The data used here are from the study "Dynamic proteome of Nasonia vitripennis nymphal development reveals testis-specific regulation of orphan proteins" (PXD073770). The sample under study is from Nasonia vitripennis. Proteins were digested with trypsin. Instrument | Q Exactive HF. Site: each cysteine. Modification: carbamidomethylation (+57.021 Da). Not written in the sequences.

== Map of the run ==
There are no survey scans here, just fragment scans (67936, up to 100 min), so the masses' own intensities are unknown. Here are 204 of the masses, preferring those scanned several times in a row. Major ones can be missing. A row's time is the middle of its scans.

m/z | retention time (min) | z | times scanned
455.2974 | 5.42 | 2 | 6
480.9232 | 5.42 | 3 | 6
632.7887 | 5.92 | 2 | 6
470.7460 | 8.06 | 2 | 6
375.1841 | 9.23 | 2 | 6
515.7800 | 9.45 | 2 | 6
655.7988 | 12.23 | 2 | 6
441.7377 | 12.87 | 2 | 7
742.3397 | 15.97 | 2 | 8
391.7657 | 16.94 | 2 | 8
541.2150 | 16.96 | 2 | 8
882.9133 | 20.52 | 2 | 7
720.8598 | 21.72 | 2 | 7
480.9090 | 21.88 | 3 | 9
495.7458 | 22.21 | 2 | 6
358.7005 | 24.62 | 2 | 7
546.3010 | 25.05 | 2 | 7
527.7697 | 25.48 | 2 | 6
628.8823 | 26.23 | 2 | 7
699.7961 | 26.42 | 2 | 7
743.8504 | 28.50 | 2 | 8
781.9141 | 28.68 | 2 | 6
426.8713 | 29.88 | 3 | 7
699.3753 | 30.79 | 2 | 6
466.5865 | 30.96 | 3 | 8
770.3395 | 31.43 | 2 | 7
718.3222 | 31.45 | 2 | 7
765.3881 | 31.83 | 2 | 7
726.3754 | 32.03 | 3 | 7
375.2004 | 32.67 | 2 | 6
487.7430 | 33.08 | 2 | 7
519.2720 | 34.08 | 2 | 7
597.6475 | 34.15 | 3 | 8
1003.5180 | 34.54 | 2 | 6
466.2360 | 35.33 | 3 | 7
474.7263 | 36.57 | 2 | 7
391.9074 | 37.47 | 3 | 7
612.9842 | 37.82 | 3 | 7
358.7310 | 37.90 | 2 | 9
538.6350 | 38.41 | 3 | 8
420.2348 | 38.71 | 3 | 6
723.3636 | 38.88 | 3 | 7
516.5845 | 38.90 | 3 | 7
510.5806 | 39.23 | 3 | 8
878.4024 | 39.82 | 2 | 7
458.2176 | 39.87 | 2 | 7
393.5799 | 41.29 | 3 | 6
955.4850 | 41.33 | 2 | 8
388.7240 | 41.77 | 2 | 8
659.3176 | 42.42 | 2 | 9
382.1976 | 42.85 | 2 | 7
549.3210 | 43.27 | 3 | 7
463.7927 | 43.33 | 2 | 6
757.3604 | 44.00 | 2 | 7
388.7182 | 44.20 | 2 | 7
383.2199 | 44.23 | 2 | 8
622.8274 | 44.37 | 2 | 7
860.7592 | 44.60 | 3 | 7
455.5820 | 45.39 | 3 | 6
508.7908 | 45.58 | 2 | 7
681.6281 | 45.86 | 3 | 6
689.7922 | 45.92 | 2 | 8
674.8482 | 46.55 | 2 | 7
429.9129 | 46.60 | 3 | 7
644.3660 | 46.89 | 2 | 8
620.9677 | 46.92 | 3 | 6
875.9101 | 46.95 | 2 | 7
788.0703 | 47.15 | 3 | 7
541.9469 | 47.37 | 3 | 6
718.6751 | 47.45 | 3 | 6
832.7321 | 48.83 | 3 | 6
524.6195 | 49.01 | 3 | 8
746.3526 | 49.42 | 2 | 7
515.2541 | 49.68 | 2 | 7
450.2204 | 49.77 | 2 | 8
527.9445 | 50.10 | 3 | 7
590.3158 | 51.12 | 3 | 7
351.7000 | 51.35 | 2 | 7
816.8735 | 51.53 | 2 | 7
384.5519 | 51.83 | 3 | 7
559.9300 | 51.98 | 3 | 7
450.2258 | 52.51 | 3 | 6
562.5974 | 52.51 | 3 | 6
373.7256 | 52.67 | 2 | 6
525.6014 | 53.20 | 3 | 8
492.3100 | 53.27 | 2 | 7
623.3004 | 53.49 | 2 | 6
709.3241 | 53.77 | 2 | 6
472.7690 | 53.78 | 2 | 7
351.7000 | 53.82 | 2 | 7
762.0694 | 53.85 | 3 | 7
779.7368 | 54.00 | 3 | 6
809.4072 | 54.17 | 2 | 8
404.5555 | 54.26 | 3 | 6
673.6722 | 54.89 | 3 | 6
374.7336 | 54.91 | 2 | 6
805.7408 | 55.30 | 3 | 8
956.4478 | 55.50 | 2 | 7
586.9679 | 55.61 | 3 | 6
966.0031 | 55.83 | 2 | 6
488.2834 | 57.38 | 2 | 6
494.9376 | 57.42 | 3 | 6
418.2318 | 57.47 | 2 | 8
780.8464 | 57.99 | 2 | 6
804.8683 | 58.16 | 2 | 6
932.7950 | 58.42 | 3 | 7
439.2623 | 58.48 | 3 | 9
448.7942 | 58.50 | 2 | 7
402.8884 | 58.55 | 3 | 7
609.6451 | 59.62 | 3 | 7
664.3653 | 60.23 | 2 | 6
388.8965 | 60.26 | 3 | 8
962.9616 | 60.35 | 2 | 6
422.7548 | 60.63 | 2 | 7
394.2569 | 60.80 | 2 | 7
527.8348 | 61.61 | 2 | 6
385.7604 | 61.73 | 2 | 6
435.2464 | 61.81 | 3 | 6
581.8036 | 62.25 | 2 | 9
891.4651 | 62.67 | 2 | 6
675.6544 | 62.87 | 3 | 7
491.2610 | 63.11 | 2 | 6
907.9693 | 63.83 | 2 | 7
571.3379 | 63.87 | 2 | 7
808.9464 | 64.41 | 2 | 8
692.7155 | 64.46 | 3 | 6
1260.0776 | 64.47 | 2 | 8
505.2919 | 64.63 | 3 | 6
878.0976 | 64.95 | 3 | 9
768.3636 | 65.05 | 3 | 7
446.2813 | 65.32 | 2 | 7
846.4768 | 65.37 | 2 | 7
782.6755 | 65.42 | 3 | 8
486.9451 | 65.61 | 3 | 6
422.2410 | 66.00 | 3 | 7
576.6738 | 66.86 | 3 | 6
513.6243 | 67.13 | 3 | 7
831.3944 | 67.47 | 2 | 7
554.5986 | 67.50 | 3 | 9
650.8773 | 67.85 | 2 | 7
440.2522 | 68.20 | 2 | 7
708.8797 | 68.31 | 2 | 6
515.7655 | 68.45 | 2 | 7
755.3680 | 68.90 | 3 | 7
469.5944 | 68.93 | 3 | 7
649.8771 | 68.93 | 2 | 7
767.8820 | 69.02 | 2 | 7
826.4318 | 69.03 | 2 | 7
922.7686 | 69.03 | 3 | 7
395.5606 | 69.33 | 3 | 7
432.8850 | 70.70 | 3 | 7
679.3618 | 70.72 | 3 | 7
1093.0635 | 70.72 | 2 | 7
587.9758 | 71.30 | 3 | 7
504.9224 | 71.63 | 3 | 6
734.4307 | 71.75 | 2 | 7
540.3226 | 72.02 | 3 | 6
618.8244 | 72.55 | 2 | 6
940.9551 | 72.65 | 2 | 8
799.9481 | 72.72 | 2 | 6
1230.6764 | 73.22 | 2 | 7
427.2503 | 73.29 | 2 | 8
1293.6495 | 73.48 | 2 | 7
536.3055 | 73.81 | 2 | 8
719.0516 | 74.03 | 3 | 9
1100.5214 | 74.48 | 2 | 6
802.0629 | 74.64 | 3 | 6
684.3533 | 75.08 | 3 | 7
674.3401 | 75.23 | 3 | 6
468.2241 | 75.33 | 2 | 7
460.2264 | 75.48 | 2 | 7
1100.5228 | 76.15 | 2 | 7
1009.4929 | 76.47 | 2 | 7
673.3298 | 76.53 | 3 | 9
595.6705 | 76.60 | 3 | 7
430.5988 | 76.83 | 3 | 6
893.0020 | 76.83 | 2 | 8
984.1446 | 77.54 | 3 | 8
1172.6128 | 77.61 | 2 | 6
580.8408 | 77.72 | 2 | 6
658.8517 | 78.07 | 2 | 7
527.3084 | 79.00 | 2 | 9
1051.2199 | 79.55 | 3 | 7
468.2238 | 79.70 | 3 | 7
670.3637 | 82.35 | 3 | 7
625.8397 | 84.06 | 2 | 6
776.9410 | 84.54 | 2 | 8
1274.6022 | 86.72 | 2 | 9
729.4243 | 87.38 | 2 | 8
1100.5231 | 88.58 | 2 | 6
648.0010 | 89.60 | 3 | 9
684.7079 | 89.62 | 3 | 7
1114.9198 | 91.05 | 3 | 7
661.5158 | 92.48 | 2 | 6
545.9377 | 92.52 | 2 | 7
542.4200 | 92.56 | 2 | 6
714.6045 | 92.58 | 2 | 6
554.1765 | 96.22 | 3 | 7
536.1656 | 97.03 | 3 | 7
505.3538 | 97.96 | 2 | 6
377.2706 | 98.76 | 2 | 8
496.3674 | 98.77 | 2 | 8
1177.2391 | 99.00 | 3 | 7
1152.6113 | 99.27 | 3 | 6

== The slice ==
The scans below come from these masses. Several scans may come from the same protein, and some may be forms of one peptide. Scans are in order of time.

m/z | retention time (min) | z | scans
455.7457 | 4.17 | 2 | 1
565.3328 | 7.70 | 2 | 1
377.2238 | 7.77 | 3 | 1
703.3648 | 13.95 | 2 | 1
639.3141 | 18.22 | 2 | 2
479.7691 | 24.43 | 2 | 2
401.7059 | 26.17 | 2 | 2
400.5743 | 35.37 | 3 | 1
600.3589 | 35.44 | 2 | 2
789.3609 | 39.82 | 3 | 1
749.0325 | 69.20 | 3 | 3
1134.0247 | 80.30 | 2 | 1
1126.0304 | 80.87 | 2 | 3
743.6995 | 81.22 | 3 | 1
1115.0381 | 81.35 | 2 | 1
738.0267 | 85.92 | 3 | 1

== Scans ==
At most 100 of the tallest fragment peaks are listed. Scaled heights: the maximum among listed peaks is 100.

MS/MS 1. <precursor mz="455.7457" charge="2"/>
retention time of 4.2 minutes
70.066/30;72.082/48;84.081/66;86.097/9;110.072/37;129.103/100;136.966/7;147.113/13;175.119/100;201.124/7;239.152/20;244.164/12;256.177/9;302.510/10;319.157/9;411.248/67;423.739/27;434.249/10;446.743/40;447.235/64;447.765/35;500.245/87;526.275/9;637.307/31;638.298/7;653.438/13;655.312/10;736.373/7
Peaks accounted for: y1 +R = 175.119 | y3 +HV = 411.248 | y4 +D = 526.275 | y5 +E = 655.312 | b2 +VR = 256.177 | b4 +ED = 500.245 | b5 +H = 637.307 | b5²⁺ = 319.157 | b6 +V = 736.373 | b2-NH3 = 239.152 | precursor-H2O²⁺ = 446.743 | precursor-NH3²⁺ = 447.235 | V immonium = 72.082 | H immonium = 110.072
Likeliest peptide: VREDHVR (0.99)

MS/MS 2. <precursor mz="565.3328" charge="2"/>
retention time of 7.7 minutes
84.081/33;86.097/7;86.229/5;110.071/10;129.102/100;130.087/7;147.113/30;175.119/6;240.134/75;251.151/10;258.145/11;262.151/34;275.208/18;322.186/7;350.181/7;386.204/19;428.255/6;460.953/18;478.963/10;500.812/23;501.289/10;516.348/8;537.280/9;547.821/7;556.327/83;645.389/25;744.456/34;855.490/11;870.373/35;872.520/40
Peaks accounted for: y1 +K = 147.113 | y2 +K = 275.208 | y4 +LQ = 516.348 | y5 +E = 645.389 | y6 +V = 744.456 | y7 +Q = 872.520 | y8²⁺ +K = 500.812 | b2 +EK = 258.145 | b3 +Q = 386.204 | y1-H2O = 129.102 | y1-NH3 = 130.087 | y7-NH3 = 855.490 | y7-NH3²⁺ = 428.255 | b2-H2O = 240.134 | precursor-H2O²⁺ = 556.327 | K-NH3 immonium = 84.081 | L/I immonium = 86.097
Likeliest peptide: EKQVELQKK (0.99)

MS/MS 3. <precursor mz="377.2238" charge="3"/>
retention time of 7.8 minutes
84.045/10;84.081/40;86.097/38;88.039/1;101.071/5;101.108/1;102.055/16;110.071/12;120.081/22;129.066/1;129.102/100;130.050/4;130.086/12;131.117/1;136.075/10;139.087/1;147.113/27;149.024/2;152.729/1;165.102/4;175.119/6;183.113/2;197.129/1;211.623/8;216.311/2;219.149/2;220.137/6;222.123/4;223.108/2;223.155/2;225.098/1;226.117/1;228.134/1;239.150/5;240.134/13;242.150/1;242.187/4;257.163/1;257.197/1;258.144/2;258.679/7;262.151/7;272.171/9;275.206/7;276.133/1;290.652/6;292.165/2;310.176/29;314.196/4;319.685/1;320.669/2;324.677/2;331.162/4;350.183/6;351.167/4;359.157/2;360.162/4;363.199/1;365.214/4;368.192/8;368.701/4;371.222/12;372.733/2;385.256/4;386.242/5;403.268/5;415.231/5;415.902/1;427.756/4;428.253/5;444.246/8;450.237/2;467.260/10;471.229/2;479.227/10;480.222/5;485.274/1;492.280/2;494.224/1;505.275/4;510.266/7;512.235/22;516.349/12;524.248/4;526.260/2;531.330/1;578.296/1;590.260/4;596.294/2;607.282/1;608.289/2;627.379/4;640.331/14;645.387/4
Same neutral mass as scan 2, at another charge and at about the same time. Recurring here: scan 2's b2, y1, y2, y4 and y5.
Peaks accounted for: y1 +K = 147.113 | y2 +K = 275.206 | y3 +Q = 403.268 | y4 +L = 516.349 | y4²⁺ = 258.679 | y5 +E = 645.387 | y6²⁺ +V = 372.733 | b2 +EK = 258.144 | b4 +QV = 485.274 | b8²⁺ = 492.280 | y1-H2O = 129.102 | y1-NH3 = 130.086 | y2-H2O = 257.197 | y3-H2O = 385.256 | y3-NH3 = 386.242 | y5-H2O = 627.379 | y5-H2O²⁺ = 314.196 | y7-H2O²⁺ = 427.756 | y7-NH3²⁺ = 428.253 | b2-H2O = 240.134 | b3-H2O = 368.192 | b4-H2O = 467.260 | b5-H2O = 596.294 | a1 = 102.055 | precursor-H2O³⁺ = 371.222 | E-H2O immonium = 84.045 | K-NH3 immonium = 84.081 | L/I immonium = 86.097 | Q immonium = 101.071 | K immonium = 101.108
Likeliest peptide: EKQVELQKK (0.99)

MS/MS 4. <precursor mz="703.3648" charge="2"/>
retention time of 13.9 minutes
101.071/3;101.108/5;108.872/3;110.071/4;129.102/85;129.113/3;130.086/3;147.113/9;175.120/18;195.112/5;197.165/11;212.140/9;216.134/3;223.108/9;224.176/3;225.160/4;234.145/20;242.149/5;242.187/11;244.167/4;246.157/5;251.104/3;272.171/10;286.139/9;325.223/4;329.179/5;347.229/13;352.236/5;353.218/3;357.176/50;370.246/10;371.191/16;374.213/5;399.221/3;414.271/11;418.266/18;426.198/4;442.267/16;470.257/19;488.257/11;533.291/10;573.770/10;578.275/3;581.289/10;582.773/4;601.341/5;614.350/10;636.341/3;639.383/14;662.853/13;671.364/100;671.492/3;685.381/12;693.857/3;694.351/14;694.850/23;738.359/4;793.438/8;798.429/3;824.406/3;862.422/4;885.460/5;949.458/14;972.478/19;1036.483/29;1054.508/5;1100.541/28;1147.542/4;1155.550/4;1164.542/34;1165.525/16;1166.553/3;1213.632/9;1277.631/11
Peaks accounted for: y1 +R = 175.120 | y2 +A = 246.157 | y3 +Q = 374.213 | y4 +N = 488.257 | y5 +L = 601.341 | y7 +NM[+15.9949] = 862.422 | y8 +S = 949.458 | y9 +S = 1036.483 | y10 +Q = 1164.542 | y10²⁺ = 582.773 | y11 +I = 1277.631 | b2 +KI = 242.187 | b3 +Q = 370.246 | y8-CH4SO = 885.460 | y10-CH4SO = 1100.541 | y10-H2O²⁺ = 573.770 | y11-CH4SO = 1213.632 | b2-H2O = 224.176 | b2-NH3 = 225.160 | b3-H2O = 352.236 | b3-NH3 = 353.218 | a1 = 101.108 | precursor-CH4SO²⁺ = 671.364 | precursor-H2O²⁺ = 694.351 | precursor-NH3²⁺ = 694.850 | int IQS = 329.179 | Q immonium = 101.071 | R immonium = 129.113
Likeliest peptide: KIQSSNM[+15.9949]LNQAR (0.99)

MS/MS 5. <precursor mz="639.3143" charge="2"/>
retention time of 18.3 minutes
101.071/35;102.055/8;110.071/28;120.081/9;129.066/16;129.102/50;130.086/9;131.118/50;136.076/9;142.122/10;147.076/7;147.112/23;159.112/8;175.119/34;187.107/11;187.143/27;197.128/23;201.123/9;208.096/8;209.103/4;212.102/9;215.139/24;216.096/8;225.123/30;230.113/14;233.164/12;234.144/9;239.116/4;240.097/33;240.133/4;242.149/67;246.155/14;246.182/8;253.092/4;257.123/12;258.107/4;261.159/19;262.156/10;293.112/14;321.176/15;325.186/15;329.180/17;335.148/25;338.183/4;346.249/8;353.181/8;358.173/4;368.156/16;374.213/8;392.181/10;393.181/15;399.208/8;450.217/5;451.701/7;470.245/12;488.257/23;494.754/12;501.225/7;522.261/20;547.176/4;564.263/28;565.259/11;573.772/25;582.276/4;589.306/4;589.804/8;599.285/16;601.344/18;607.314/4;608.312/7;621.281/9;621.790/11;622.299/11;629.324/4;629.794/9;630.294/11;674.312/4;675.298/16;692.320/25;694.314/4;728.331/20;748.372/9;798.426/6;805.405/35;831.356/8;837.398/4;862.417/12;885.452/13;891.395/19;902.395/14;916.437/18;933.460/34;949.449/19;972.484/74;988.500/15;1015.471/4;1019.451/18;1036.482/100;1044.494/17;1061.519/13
Compared with scan 4, this peptide measures about 128.10 Da lighter. The peaks in common include that scan's y1, y2, y3, y4, y5, y7, y8 and y9. Moved by the same mass: scan 4's b3 to 242.149 (b2 here).
Peaks accounted for: y1 +R = 175.119 | y2 +A = 246.155 | y3 +Q = 374.213 | y4 +N = 488.257 | y5 +L = 601.344 | y6 +M[+15.9949] = 748.372 | y7 +N = 862.417 | y8 +S = 949.449 | y9 +S = 1036.482 | b2 +IQ = 242.149 | b3 +S = 329.180 | y4-H2O = 470.245 | y8-CH4SO = 885.452 | y9-CH4SO = 972.484 | y9-NH3 = 1019.451 | y10-H2O²⁺ = 573.772 | b2-NH3 = 225.123 | precursor-CH4SO²⁺ = 607.314 | Q immonium = 101.071
Likeliest peptide: IQSSNM[+15.9949]LNQAR (0.99)
Looks chimeric with: LTQQLQNESSK (2+), giving y1 = 147.112 | b2 = 215.139 | y2 = 234.144 | y3 = 321.176 | y4 = 450.217 | y5 = 564.263 | y6 = 692.320 | y7 = 805.405 | y8 = 933.460 | y9 = 1061.519

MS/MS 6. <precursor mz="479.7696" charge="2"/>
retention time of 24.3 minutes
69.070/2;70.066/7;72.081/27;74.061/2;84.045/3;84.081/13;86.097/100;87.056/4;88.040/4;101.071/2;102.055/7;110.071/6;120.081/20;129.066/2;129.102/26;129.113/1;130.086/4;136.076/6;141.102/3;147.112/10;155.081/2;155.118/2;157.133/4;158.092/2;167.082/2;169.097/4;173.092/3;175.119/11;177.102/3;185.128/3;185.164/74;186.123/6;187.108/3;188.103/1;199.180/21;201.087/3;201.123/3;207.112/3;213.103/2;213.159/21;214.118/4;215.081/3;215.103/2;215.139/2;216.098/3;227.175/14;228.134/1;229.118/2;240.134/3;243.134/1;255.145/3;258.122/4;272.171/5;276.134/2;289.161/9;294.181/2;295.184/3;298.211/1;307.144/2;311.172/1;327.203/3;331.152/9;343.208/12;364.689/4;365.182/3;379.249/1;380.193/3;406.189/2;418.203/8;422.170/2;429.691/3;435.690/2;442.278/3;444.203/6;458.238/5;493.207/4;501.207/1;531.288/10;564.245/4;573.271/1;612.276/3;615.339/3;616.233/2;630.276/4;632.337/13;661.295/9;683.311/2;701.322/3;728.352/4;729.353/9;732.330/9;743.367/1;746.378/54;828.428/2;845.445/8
Peaks accounted for: y1 +R = 175.119 | y2 +N = 289.161 | y3 +E = 418.203 | y4 +L = 531.288 | y5 +T = 632.337 | y6 +N = 746.378 | y7 +V = 845.445 | b2 +IV = 213.159 | b3 +N = 327.203 | y1-NH3 = 158.092 | y6-NH3 = 729.353 | y6-H2O²⁺ = 364.689 | y6-NH3²⁺ = 365.182 | a2 = 185.164 | int VN-CO = 186.123 | int NT-CO = 188.103 | int VN = 214.118 | int TL = 215.139 | int NT = 216.098 | int LE = 243.134 | V immonium = 72.081 | T immonium = 74.061 | E-H2O immonium = 84.045 | L/I immonium = 86.097 | N immonium = 87.056 | E immonium = 102.055 | R immonium = 129.113
Likeliest peptide: IVNTLENR (0.99)
Looks chimeric with: IIAPAACDK (2+), giving y1 = 147.112 | b2 = 227.175 | b3 = 298.211 | y3 = 422.170 | y4 = 493.207 | y5 = 564.245 | y6 = 661.295 | y7 = 732.330

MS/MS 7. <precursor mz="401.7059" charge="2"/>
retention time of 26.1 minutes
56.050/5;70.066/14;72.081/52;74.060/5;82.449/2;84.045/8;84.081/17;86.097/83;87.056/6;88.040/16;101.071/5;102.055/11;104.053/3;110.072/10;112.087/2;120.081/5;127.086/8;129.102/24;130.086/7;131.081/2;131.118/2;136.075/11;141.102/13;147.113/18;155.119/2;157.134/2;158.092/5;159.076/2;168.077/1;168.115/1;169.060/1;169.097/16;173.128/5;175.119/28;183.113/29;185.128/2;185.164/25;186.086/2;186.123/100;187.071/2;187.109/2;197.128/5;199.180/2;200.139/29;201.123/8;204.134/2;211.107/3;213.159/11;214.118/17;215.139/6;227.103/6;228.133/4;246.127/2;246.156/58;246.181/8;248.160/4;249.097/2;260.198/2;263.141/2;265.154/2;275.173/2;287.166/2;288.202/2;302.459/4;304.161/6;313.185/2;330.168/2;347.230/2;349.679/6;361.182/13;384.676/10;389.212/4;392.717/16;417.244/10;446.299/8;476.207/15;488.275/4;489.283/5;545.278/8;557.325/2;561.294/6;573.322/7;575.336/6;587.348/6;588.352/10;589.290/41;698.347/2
Peaks accounted for: y1 +R = 175.119 | y2 +A = 246.156 | y3 +D = 361.182 | y4 +D = 476.207 | y5 +L = 589.290 | b2 +NV = 214.118 | y1-NH3 = 158.092 | a1 = 87.056 | a2 = 186.123 | int DA-CO = 159.076 | int VL-CO = 185.164 | int DA = 187.071 | int VL = 213.159 | V immonium = 72.081 | L/I immonium = 86.097 | D immonium = 88.040 | R-NH3 immonium = 112.087
Likeliest peptide: NVLDDAR (0.99)

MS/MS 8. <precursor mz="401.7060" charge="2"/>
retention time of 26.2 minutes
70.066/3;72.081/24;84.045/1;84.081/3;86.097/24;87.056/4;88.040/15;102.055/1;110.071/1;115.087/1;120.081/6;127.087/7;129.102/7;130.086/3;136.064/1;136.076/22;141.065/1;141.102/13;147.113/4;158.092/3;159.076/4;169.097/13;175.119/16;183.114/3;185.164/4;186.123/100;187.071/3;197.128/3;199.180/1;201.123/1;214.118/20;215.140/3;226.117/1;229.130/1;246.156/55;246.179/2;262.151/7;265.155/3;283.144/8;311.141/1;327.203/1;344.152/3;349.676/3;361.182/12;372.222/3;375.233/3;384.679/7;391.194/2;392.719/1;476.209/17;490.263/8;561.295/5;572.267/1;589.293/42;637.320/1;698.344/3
Same precursor as scan 7 and at about the same time. Shared peaks include that scan's b2, y1, y2, y3, y4 and y5.
Peaks accounted for: y1 +R = 175.119 | y2 +A = 246.156 | y3 +D = 361.182 | y4 +D = 476.209 | y5 +L = 589.293 | b2 +NV = 214.118 | b3 +L = 327.203 | y1-NH3 = 158.092 | y2-NH3 = 229.130 | y3-NH3 = 344.152 | y5-NH3 = 572.267 | a1 = 87.056 | a2 = 186.123 | int DA-CO = 159.076 | int DA = 187.071 | V immonium = 72.081 | L/I immonium = 86.097 | D immonium = 88.040
Likeliest peptide: NVLDDAR (0.99)

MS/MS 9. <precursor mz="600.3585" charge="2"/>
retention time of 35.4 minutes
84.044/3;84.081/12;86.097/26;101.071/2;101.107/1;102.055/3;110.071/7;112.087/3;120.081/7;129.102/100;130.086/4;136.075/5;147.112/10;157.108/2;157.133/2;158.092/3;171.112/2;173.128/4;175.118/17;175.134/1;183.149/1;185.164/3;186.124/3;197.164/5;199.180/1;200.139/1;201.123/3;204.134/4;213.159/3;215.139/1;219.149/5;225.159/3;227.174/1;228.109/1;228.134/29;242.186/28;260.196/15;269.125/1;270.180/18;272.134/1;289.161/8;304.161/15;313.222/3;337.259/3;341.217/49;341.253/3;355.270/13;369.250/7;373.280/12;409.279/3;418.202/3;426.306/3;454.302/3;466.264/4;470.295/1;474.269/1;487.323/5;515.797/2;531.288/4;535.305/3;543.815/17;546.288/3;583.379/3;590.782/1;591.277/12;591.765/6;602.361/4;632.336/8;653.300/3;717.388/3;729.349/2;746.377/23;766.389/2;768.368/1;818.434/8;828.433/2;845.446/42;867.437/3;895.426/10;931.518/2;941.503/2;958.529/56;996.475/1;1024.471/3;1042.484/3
Against scan 6, this peptide measures about 241.18 Da heavier. Shared peaks include that scan's y1, y2, y3, y4, y5, y6 and y7.
Peaks accounted for: y1 +R = 175.118 | y2 +N = 289.161 | y3 +E = 418.202 | y4 +L = 531.288 | y5 +T = 632.336 | y6 +N = 746.377 | y7 +V = 845.446 | y8 +I = 958.529 | y9²⁺ +K = 543.815 | b2 +IK = 242.186 | b3 +I = 355.270 | y1-H2O = 157.108 | y1-NH3 = 158.092 | y2-NH3 = 272.134 | y6-NH3 = 729.349 | y8-NH3 = 941.503 | y9-NH3²⁺ = 535.305 | b2-NH3 = 225.159 | b3-H2O = 337.259 | int KIV = 341.253 | E-H2O immonium = 84.044 | K-NH3 immonium = 84.081 | L/I immonium = 86.097 | K immonium = 101.107 | E immonium = 102.055 | R-NH3 immonium = 112.087
Likeliest peptide: IKIVNTLENR (0.99)
Looks chimeric with: RFGYELEER (2+), giving y2 = 304.161 | y4 = 546.288 | b5 = 653.300 | b6 = 766.389 | b7 = 895.426 | b8 = 1024.471 | y8 = 1042.484

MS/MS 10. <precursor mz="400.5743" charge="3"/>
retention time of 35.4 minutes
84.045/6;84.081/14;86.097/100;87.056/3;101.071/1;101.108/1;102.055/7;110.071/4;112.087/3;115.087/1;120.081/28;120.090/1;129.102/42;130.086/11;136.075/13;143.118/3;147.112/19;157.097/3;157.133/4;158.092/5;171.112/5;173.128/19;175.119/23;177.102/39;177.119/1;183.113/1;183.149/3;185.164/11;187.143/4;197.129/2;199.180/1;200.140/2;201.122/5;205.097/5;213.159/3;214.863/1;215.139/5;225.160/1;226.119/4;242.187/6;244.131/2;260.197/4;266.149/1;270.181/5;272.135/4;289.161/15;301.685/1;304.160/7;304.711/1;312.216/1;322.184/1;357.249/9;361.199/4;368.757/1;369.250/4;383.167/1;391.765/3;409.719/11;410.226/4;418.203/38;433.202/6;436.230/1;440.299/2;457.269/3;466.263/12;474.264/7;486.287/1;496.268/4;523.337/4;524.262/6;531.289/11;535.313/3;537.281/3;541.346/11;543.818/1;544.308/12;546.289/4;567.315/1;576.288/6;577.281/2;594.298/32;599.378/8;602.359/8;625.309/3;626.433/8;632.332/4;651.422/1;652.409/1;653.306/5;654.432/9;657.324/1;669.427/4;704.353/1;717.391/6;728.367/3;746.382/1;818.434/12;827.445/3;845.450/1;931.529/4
The same neutral mass as scan 9, at another charge and at about the same time. Recurring here: that scan's y1, y2, y3, y4, y5, y6, y7 and y9²⁺.
Peaks accounted for: y1 +R = 175.119 | y2 +N = 289.161 | y3 +E = 418.203 | y4 +L = 531.289 | y4²⁺ = 266.149 | y5 +T = 632.332 | y6 +N = 746.382 | y7 +V = 845.450 | y9²⁺ +KI = 543.818 | b2 +IK = 242.187 | b6 = 669.427 | b7²⁺ +L = 391.765 | y1-NH3 = 158.092 | y2-NH3 = 272.135 | y6-H2O = 728.367 | y7-H2O = 827.445 | y9-NH3²⁺ = 535.313 | b2-NH3 = 225.160 | b6-H2O = 651.422 | b6-NH3 = 652.409 | E-H2O immonium = 84.045 | K-NH3 immonium = 84.081 | L/I immonium = 86.097 | N immonium = 87.056 | K immonium = 101.108 | E immonium = 102.055 | R-NH3 immonium = 112.087
Likeliest peptide: IKIVNTLENR (0.99)
Looks chimeric with: LGVITDKGIER (3+), giving b2 = 171.112 | b3 = 270.181 | y2 = 304.160 | y4 = 474.264 | y5 = 602.359 | y6 = 717.391 | y7 = 818.434

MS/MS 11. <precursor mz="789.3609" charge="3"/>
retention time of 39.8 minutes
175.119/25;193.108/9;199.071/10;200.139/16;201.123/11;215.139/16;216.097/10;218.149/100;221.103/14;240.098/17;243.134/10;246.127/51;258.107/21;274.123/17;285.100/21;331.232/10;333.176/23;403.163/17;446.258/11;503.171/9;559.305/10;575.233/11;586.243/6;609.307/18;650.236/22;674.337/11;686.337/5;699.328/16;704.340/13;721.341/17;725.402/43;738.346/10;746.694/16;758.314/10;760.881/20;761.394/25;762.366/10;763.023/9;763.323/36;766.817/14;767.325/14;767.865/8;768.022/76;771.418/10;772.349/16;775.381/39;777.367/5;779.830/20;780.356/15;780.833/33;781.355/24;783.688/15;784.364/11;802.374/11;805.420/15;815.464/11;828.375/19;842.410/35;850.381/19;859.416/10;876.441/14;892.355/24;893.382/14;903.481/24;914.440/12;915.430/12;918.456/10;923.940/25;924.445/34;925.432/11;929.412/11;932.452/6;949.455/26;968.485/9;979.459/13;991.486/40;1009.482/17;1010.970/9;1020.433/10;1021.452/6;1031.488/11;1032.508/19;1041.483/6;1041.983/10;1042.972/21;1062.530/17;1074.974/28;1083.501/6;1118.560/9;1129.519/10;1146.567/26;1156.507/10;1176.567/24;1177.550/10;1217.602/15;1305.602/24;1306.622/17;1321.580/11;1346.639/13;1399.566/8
Peaks accounted for: y2 +AK = 218.149 | y3 +D = 333.176 | y4 +I = 446.258 | y6 +EE = 704.340 | y7 +A = 775.381 | y8 +K = 903.481 | y9 +E = 1032.508 | y10 +N = 1146.567 | y11 +A = 1217.602 | y11²⁺ = 609.307 | y12 +E = 1346.639 | y14²⁺ +EQ = 802.374 | y16²⁺ +FI = 932.452 | y18²⁺ +M[+15.9949]A = 1041.483 | b2 +HM[+15.9949] = 285.100 | b4 +M[+15.9949]A = 503.171 | b5 +F = 650.236 | b6 +I = 763.323 | b7 +E = 892.355 | b8 +Q = 1020.433 | b9²⁺ +E = 575.233 | b18²⁺ = 1074.974 | y2-H2O = 200.139 | y2-NH3 = 201.123 | y6-H2O = 686.337 | y10-NH3 = 1129.519 | y16-NH3²⁺ = 923.940 | y18-CH4SO²⁺ = 1009.482 | b2-CH4SO = 221.103 | b5-CH4SO = 586.243 | b6-CH4SO = 699.328 | b10-CH4SO = 1156.507 | precursor-CH4SO³⁺ = 768.022 | precursor-NH3³⁺ = 783.688 | y16-NH3²⁺ iso1 = 924.445 | y18²⁺ iso1 = 1041.983
Likeliest peptide: HM[+15.9949]M[+15.9949]AFIEQEANEKAEEIDAK (0.99)

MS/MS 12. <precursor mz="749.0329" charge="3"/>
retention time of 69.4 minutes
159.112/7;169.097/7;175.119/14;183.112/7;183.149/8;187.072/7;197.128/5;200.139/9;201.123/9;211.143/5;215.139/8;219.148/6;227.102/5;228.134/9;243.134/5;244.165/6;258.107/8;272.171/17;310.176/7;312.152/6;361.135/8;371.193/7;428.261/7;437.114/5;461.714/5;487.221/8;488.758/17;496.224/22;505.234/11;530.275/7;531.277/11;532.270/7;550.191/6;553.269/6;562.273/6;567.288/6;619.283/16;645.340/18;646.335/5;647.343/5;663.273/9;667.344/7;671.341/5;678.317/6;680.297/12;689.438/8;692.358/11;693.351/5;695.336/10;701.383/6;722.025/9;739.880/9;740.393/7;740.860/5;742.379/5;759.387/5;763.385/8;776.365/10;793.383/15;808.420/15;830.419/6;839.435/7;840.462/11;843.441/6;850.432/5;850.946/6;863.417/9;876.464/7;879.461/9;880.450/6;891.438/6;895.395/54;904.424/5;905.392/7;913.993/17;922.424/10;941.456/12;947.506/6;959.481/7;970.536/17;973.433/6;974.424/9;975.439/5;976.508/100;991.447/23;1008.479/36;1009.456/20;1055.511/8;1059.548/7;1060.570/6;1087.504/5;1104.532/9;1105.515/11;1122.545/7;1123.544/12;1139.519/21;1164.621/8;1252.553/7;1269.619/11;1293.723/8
Peaks accounted for: y2 +YK = 310.176 | y5 +QQE = 695.336 | y6 +I = 808.420 | y7 +A = 879.461 | y8 +P = 976.508 | y8²⁺ = 488.758 | y9 +M[+15.9949] = 1123.544 | y9²⁺ = 562.273 | b6 = 680.297 | b7 +I = 793.383 | b8 +E = 922.424 | b8²⁺ = 461.714 | b9 +S = 1009.456 | b9²⁺ = 505.234 | b10 +L = 1122.545 | y5-NH3 = 678.317 | y8-NH3 = 959.481 | y9-CH4SO = 1059.548 | y9-CH4SO²⁺ = 530.275 | b5-NH3 = 550.191 | b6-NH3 = 663.273 | b7-NH3 = 776.365 | b8-H2O = 904.424 | b8-NH3 = 905.392 | b9-H2O = 991.447 | b9-H2O²⁺ = 496.224 | b10-H2O = 1104.532 | b10-NH3 = 1105.515 | b10-NH3²⁺ = 553.269 | b11-NH3 = 1252.553 | int PAIQQE = 667.344
Likeliest peptide: QADHDLIESLM[+15.9949]PAIQQEYK (0.99)

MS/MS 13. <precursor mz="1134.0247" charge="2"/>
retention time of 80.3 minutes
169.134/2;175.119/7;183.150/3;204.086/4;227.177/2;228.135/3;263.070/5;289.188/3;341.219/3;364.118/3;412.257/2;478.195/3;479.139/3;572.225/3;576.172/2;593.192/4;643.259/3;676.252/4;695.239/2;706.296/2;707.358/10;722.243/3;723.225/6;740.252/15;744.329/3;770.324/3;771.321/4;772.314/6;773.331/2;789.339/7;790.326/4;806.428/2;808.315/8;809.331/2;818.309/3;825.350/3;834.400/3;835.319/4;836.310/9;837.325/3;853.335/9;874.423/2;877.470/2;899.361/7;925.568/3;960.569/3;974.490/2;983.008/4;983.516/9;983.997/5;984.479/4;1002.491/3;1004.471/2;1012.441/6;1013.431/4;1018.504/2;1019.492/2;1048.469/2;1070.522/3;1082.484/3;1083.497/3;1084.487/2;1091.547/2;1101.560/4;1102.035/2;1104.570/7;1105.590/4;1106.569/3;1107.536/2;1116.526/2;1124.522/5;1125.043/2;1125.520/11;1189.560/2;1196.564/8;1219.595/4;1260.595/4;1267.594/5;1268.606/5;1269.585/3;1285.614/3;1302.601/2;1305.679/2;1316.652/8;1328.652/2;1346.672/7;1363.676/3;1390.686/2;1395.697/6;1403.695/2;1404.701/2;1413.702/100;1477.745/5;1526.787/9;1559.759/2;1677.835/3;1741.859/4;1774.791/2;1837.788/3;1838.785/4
Peaks accounted for: y3 +AAK = 289.188 | y11 = 1104.570 | y12 +D = 1219.595 | y13 +P = 1316.652 | y14 +P = 1413.702 | y14²⁺ = 707.358 | y15 +L = 1526.787 | y19²⁺ = 1002.491 | b2 +M[+15.9949]D = 263.070 | b3 +T = 364.118 | b4 +D = 479.139 | b5 +N = 593.192 | b6 +F = 740.252 | b7 +L = 853.335 | y14-H2O = 1395.697 | b6-H2O = 722.243 | b6-NH3 = 723.225 | b7-CH4SO = 789.339 | b7-H2O = 835.319 | b7-NH3 = 836.310 | a7 = 825.350 | precursor-H2O²⁺ = 1124.522 | int LL = 227.177 | int TDNF = 478.195
Likeliest peptide: M[+15.9949]DTDNFLPPDSCGGVELLAAK at M+1 (0.99)

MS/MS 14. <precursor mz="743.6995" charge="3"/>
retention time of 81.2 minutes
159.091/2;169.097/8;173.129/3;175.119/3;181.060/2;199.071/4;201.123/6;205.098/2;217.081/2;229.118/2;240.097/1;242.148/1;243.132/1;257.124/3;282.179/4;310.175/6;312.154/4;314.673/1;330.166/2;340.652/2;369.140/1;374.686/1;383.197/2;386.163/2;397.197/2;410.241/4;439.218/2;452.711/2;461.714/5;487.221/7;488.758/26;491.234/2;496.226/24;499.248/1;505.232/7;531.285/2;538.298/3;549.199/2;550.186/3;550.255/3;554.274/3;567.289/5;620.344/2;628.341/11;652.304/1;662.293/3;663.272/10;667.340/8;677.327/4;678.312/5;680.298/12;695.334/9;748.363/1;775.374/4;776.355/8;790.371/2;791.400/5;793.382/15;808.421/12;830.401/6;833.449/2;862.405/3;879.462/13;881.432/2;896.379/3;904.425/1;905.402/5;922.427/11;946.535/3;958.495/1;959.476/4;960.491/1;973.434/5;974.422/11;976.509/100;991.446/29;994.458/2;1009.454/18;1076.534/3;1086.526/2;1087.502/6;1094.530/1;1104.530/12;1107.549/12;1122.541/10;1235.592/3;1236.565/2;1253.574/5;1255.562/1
Compared with scan 12, the neutral mass is about 16.00 Da lighter. Shared peaks include scan 12's b9²⁺, b10, y2, y5, y6, y7, y8 and y8²⁺. Moved by the same mass, divided by the ion's charge: that scan's y9 to 1107.549, y9²⁺ to 554.274.
Peaks accounted for: y2 +YK = 310.175 | y3 +E = 439.218 | y5 +QQ = 695.334 | y6 +I = 808.421 | y7 +A = 879.462 | y8 +P = 976.509 | y8²⁺ = 488.758 | y9 +M = 1107.549 | y9²⁺ = 554.274 | b6 = 680.298 | b6²⁺ = 340.652 | b7 +I = 793.382 | b7²⁺ = 397.197 | b8 +E = 922.427 | b8²⁺ = 461.714 | b9 +S = 1009.454 | b9²⁺ = 505.232 | b10 +L = 1122.541 | b11 +M = 1253.574 | y4-NH3 = 550.255 | y5-H2O = 677.327 | y5-NH3 = 678.312 | y6-NH3 = 791.400 | y8-H2O = 958.495 | y8-NH3 = 959.476 | b5-H2O = 549.199 | b5-NH3 = 550.186 | b6-H2O = 662.293 | b6-NH3 = 663.272 | b7-H2O = 775.374 | b7-NH3 = 776.355 | b8-NH3 = 905.402 | b8-H2O²⁺ = 452.711 | b9-H2O = 991.446 | b9-H2O²⁺ = 496.226 | b10-H2O = 1104.530 | b11-NH3 = 1236.565 | a6 = 652.304 | int PA = 169.097 | int SL-CO = 173.129 | int ES-H2O = 199.071 | int SL = 201.123 | int ES = 217.081 | int DL = 229.118 | int IQ = 242.148 | int IE = 243.132 | int QQ = 257.124 | int PAI = 282.179 | int IES-H2O = 312.154 | int IES = 330.166 | int QQE = 386.163 | int PAIQ = 410.241 | int IQQE = 499.248 | int PAIQQ = 538.298 | int PAIQQE = 667.340
Likeliest peptide: QADHDLIESLMPAIQQEYK (0.99)

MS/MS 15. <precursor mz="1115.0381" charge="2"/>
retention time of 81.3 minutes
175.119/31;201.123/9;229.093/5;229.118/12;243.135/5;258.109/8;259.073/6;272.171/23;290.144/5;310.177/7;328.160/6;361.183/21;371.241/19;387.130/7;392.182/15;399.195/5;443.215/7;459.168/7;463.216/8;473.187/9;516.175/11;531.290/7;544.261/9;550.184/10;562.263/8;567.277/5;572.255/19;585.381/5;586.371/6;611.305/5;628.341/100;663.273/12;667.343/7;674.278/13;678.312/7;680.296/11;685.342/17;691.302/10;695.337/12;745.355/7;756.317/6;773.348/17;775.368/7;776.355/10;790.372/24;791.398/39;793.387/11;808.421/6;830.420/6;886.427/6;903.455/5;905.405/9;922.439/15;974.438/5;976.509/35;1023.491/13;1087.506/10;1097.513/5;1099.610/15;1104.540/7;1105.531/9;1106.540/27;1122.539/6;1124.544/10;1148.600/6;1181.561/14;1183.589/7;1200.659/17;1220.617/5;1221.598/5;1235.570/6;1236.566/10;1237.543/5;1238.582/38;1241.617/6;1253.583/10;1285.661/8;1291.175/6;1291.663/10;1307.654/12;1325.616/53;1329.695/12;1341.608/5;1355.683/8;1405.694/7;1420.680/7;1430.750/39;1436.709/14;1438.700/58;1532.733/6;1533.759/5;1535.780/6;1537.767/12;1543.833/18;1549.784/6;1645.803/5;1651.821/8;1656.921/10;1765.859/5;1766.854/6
The same neutral mass as scan 14, in a different charge state and at about the same time. The peaks in common include scan 14's b7, b8, b10, b11, y2, y5, y6 and y8.
Peaks accounted for: y2 +YK = 310.177 | y4 +QE = 567.277 | y5 +Q = 695.337 | y6 +I = 808.421 | y8 +PA = 976.509 | y10 +LM = 1220.617 | y11 +S = 1307.654 | y12 +E = 1436.709 | y13 +I = 1549.784 | b6 = 680.296 | b7 +I = 793.387 | b8 +E = 922.439 | b10 +SL = 1122.539 | b11 +M = 1253.583 | y5-NH3 = 678.312 | y6-NH3 = 791.398 | b5-NH3 = 550.184 | b6-NH3 = 663.273 | b7-H2O = 775.368 | b7-NH3 = 776.355 | b8-NH3 = 905.405 | b10-H2O = 1104.540 | b10-NH3 = 1105.531 | b11-H2O = 1235.570 | b11-NH3 = 1236.566 | b15-NH3 = 1645.803 | precursor-NH3²⁺ = 1106.540 | int PAIQQE = 667.343
Likeliest peptide: QADHDLIESLMPAIQQEYK (0.90)
Looks chimeric with: DLYANNVLSGGTTMYPGIADR (2+), giving y1 = 175.119 | b2 = 229.118 | y2 = 290.144 | y3 = 361.183 | b3 = 392.182 | b4 = 463.216 | y5 = 531.290 | y6 = 628.341 | b6 = 691.302 | b7 = 790.372 | b8 = 903.455 | y9 = 1023.491 | y10 = 1124.544 | y11 = 1181.561 | y12 = 1238.582 | y13 = 1325.616 | y14 = 1438.700 | y15 = 1537.767 | y17 = 1765.859

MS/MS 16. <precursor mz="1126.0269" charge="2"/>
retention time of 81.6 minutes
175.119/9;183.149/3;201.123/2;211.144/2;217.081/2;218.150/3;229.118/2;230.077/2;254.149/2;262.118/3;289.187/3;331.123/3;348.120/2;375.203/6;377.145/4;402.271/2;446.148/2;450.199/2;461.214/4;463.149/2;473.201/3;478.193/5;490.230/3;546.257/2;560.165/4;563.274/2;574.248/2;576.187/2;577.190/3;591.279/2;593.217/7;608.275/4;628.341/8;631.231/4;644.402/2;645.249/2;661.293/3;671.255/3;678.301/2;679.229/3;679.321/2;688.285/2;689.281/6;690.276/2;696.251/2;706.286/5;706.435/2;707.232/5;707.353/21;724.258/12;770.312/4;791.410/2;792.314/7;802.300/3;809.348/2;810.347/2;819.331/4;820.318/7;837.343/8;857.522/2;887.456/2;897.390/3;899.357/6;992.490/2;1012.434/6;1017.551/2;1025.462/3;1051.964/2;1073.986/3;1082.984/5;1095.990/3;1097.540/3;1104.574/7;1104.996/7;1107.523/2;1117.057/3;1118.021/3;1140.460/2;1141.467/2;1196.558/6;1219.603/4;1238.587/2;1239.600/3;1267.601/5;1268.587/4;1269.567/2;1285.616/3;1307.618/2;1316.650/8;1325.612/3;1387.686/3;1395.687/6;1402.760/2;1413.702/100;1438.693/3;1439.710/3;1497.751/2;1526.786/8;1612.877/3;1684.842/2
Peaks accounted for: y2 +AK = 218.150 | y3 +A = 289.187 | y4 +L = 402.271 | y6 +EL = 644.402 | y10 = 1017.551 | y11 +S = 1104.574 | y12 +D = 1219.603 | y13 +P = 1316.650 | y14 +P = 1413.702 | y14²⁺ = 707.353 | y15 +L = 1526.786 | b3 +MDT = 348.120 | b4 +D = 463.149 | b5 +N = 577.190 | b6 +F = 724.258 | b7 +L = 837.343 | y2-NH3 = 201.123 | y14-H2O = 1395.687 | b5-NH3 = 560.165 | b6-NH3 = 707.232 | b7-H2O = 819.331 | b7-NH3 = 820.318 | a7 = 809.348 | int LP-CO = 183.149 | int LP = 211.144 | int DT = 217.081 | int VE = 229.118 | int DN = 230.077 | int NF = 262.118 | int TDN = 331.123 | int NFL = 375.203 | int DNF = 377.145 | int DTDN = 446.148 | int TDNF = 478.193 | int DNFL = 490.230 | a7 iso1 = 810.347
Likeliest peptide: MDTDNFLPPDSCGGVELLAAK at M+1 (0.99)

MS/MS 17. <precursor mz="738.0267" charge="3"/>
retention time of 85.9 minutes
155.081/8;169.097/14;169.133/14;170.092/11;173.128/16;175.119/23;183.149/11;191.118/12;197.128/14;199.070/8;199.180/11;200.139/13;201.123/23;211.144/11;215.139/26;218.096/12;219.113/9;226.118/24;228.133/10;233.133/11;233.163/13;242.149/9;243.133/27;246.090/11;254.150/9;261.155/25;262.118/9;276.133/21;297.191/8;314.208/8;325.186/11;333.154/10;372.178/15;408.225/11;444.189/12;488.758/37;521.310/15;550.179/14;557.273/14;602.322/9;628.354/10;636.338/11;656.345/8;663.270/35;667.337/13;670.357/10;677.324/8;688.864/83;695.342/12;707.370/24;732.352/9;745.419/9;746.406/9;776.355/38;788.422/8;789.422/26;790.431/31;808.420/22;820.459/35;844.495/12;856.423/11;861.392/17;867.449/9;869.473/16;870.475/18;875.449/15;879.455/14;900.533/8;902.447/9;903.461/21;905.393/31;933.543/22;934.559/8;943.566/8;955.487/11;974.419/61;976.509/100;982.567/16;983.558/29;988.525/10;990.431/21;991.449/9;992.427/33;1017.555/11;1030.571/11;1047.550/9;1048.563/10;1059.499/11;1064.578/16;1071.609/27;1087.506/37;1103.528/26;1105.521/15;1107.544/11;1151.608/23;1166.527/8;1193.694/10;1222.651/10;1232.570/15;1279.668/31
Relative to scan 15, the neutral mass is about 17.00 Da lighter. Shared peaks include that scan's y5, y6 and y8. Moved by the same mass: scan 15's b10 to 1105.521.
Peaks accounted for: y5 = 695.342 | y6 +I = 808.420 | y7 +A = 879.455 | y8 +P = 976.509 | y8²⁺ = 488.758 | y9 +M = 1107.544 | b5 = 550.179 | b6 +L = 663.270 | b7 +I = 776.355 | b8 +E = 905.393 | b9 +S = 992.427 | b10 +L = 1105.521 | y5-H2O = 677.324 | b9-H2O = 974.419 | b10-H2O = 1087.506 | a2 = 155.081 | precursor-NH3³⁺ = 732.352 | int PAIQQE = 667.337
Likeliest peptide: [-17.0265]-QADHDLIESLMPAIQQEYK (0.99)
Looks chimeric with: VPGASMILADLFNK (2+), giving b2 = 197.128 | b3 = 254.150 | y2 = 261.155 | b4 = 325.186 | y3 = 408.225 | y4 = 521.310 | b7 = 656.345 | y6 = 707.370 | y7 = 820.459 | y8 = 933.543 | b10 = 955.487 | y9 = 1064.578 | y10 = 1151.608 | y11 = 1222.651 | y12 = 1279.668

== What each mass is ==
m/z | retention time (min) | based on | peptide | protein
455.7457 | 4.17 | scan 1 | VREDHVR | V-type proton ATPase subunit E (A0A7M7GG68)
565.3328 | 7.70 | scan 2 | EKQVELQKK | V-type proton ATPase subunit E (A0A7M7GG68)
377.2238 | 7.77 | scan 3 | EKQVELQKK | V-type proton ATPase subunit E (A0A7M7GG68)
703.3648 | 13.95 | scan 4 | KIQSSNM[+15.9949]LNQAR | V-type proton ATPase subunit E (A0A7M7GG68)
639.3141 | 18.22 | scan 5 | IQSSNM[+15.9949]LNQAR | V-type proton ATPase subunit E (A0A7M7GG68)
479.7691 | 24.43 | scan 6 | IVNTLENR | V-type proton ATPase subunit E (A0A7M7GG68)
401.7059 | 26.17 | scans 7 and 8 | NVLDDAR | V-type proton ATPase subunit E (A0A7M7GG68)
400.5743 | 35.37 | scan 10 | IKIVNTLENR | V-type proton ATPase subunit E (A0A7M7GG68)
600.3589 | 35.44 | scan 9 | IKIVNTLENR | V-type proton ATPase subunit E (A0A7M7GG68)
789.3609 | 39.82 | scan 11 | HM[+15.9949]M[+15.9949]AFIEQEANEKAEEIDAK | V-type proton ATPase subunit E (A0A7M7GG68)
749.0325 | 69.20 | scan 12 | QADHDLIESLM[+15.9949]PAIQQEYK | V-type proton ATPase subunit E (A0A7M7GG68)
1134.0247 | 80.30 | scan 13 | M[+15.9949]DTDNFLPPDSCGGVELLAAK at M+1 | V-type proton ATPase subunit E (A0A7M7GG68)
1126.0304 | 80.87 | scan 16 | MDTDNFLPPDSCGGVELLAAK at M+1 | V-type proton ATPase subunit E (A0A7M7GG68)
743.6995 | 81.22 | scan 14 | QADHDLIESLMPAIQQEYK | V-type proton ATPase subunit E (A0A7M7GG68)
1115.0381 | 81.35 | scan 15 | QADHDLIESLMPAIQQEYK | V-type proton ATPase subunit E (A0A7M7GG68)
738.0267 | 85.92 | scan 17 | [-17.0265]-QADHDLIESLMPAIQQEYK | V-type proton ATPase subunit E (A0A7M7GG68)

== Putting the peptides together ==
- Scans 1, 2, 3, 4, 5, 6, 7, 8, 9, 10, 11, 12, 13, 14, 15, 16 and 17: 10 peptides of V-type proton ATPase subunit E (100115358, A0A7M7GG68). These scans cover residues 14-33, 61-80, 86-99, 138-156, 167-187 and 190-199 of its 226 residues.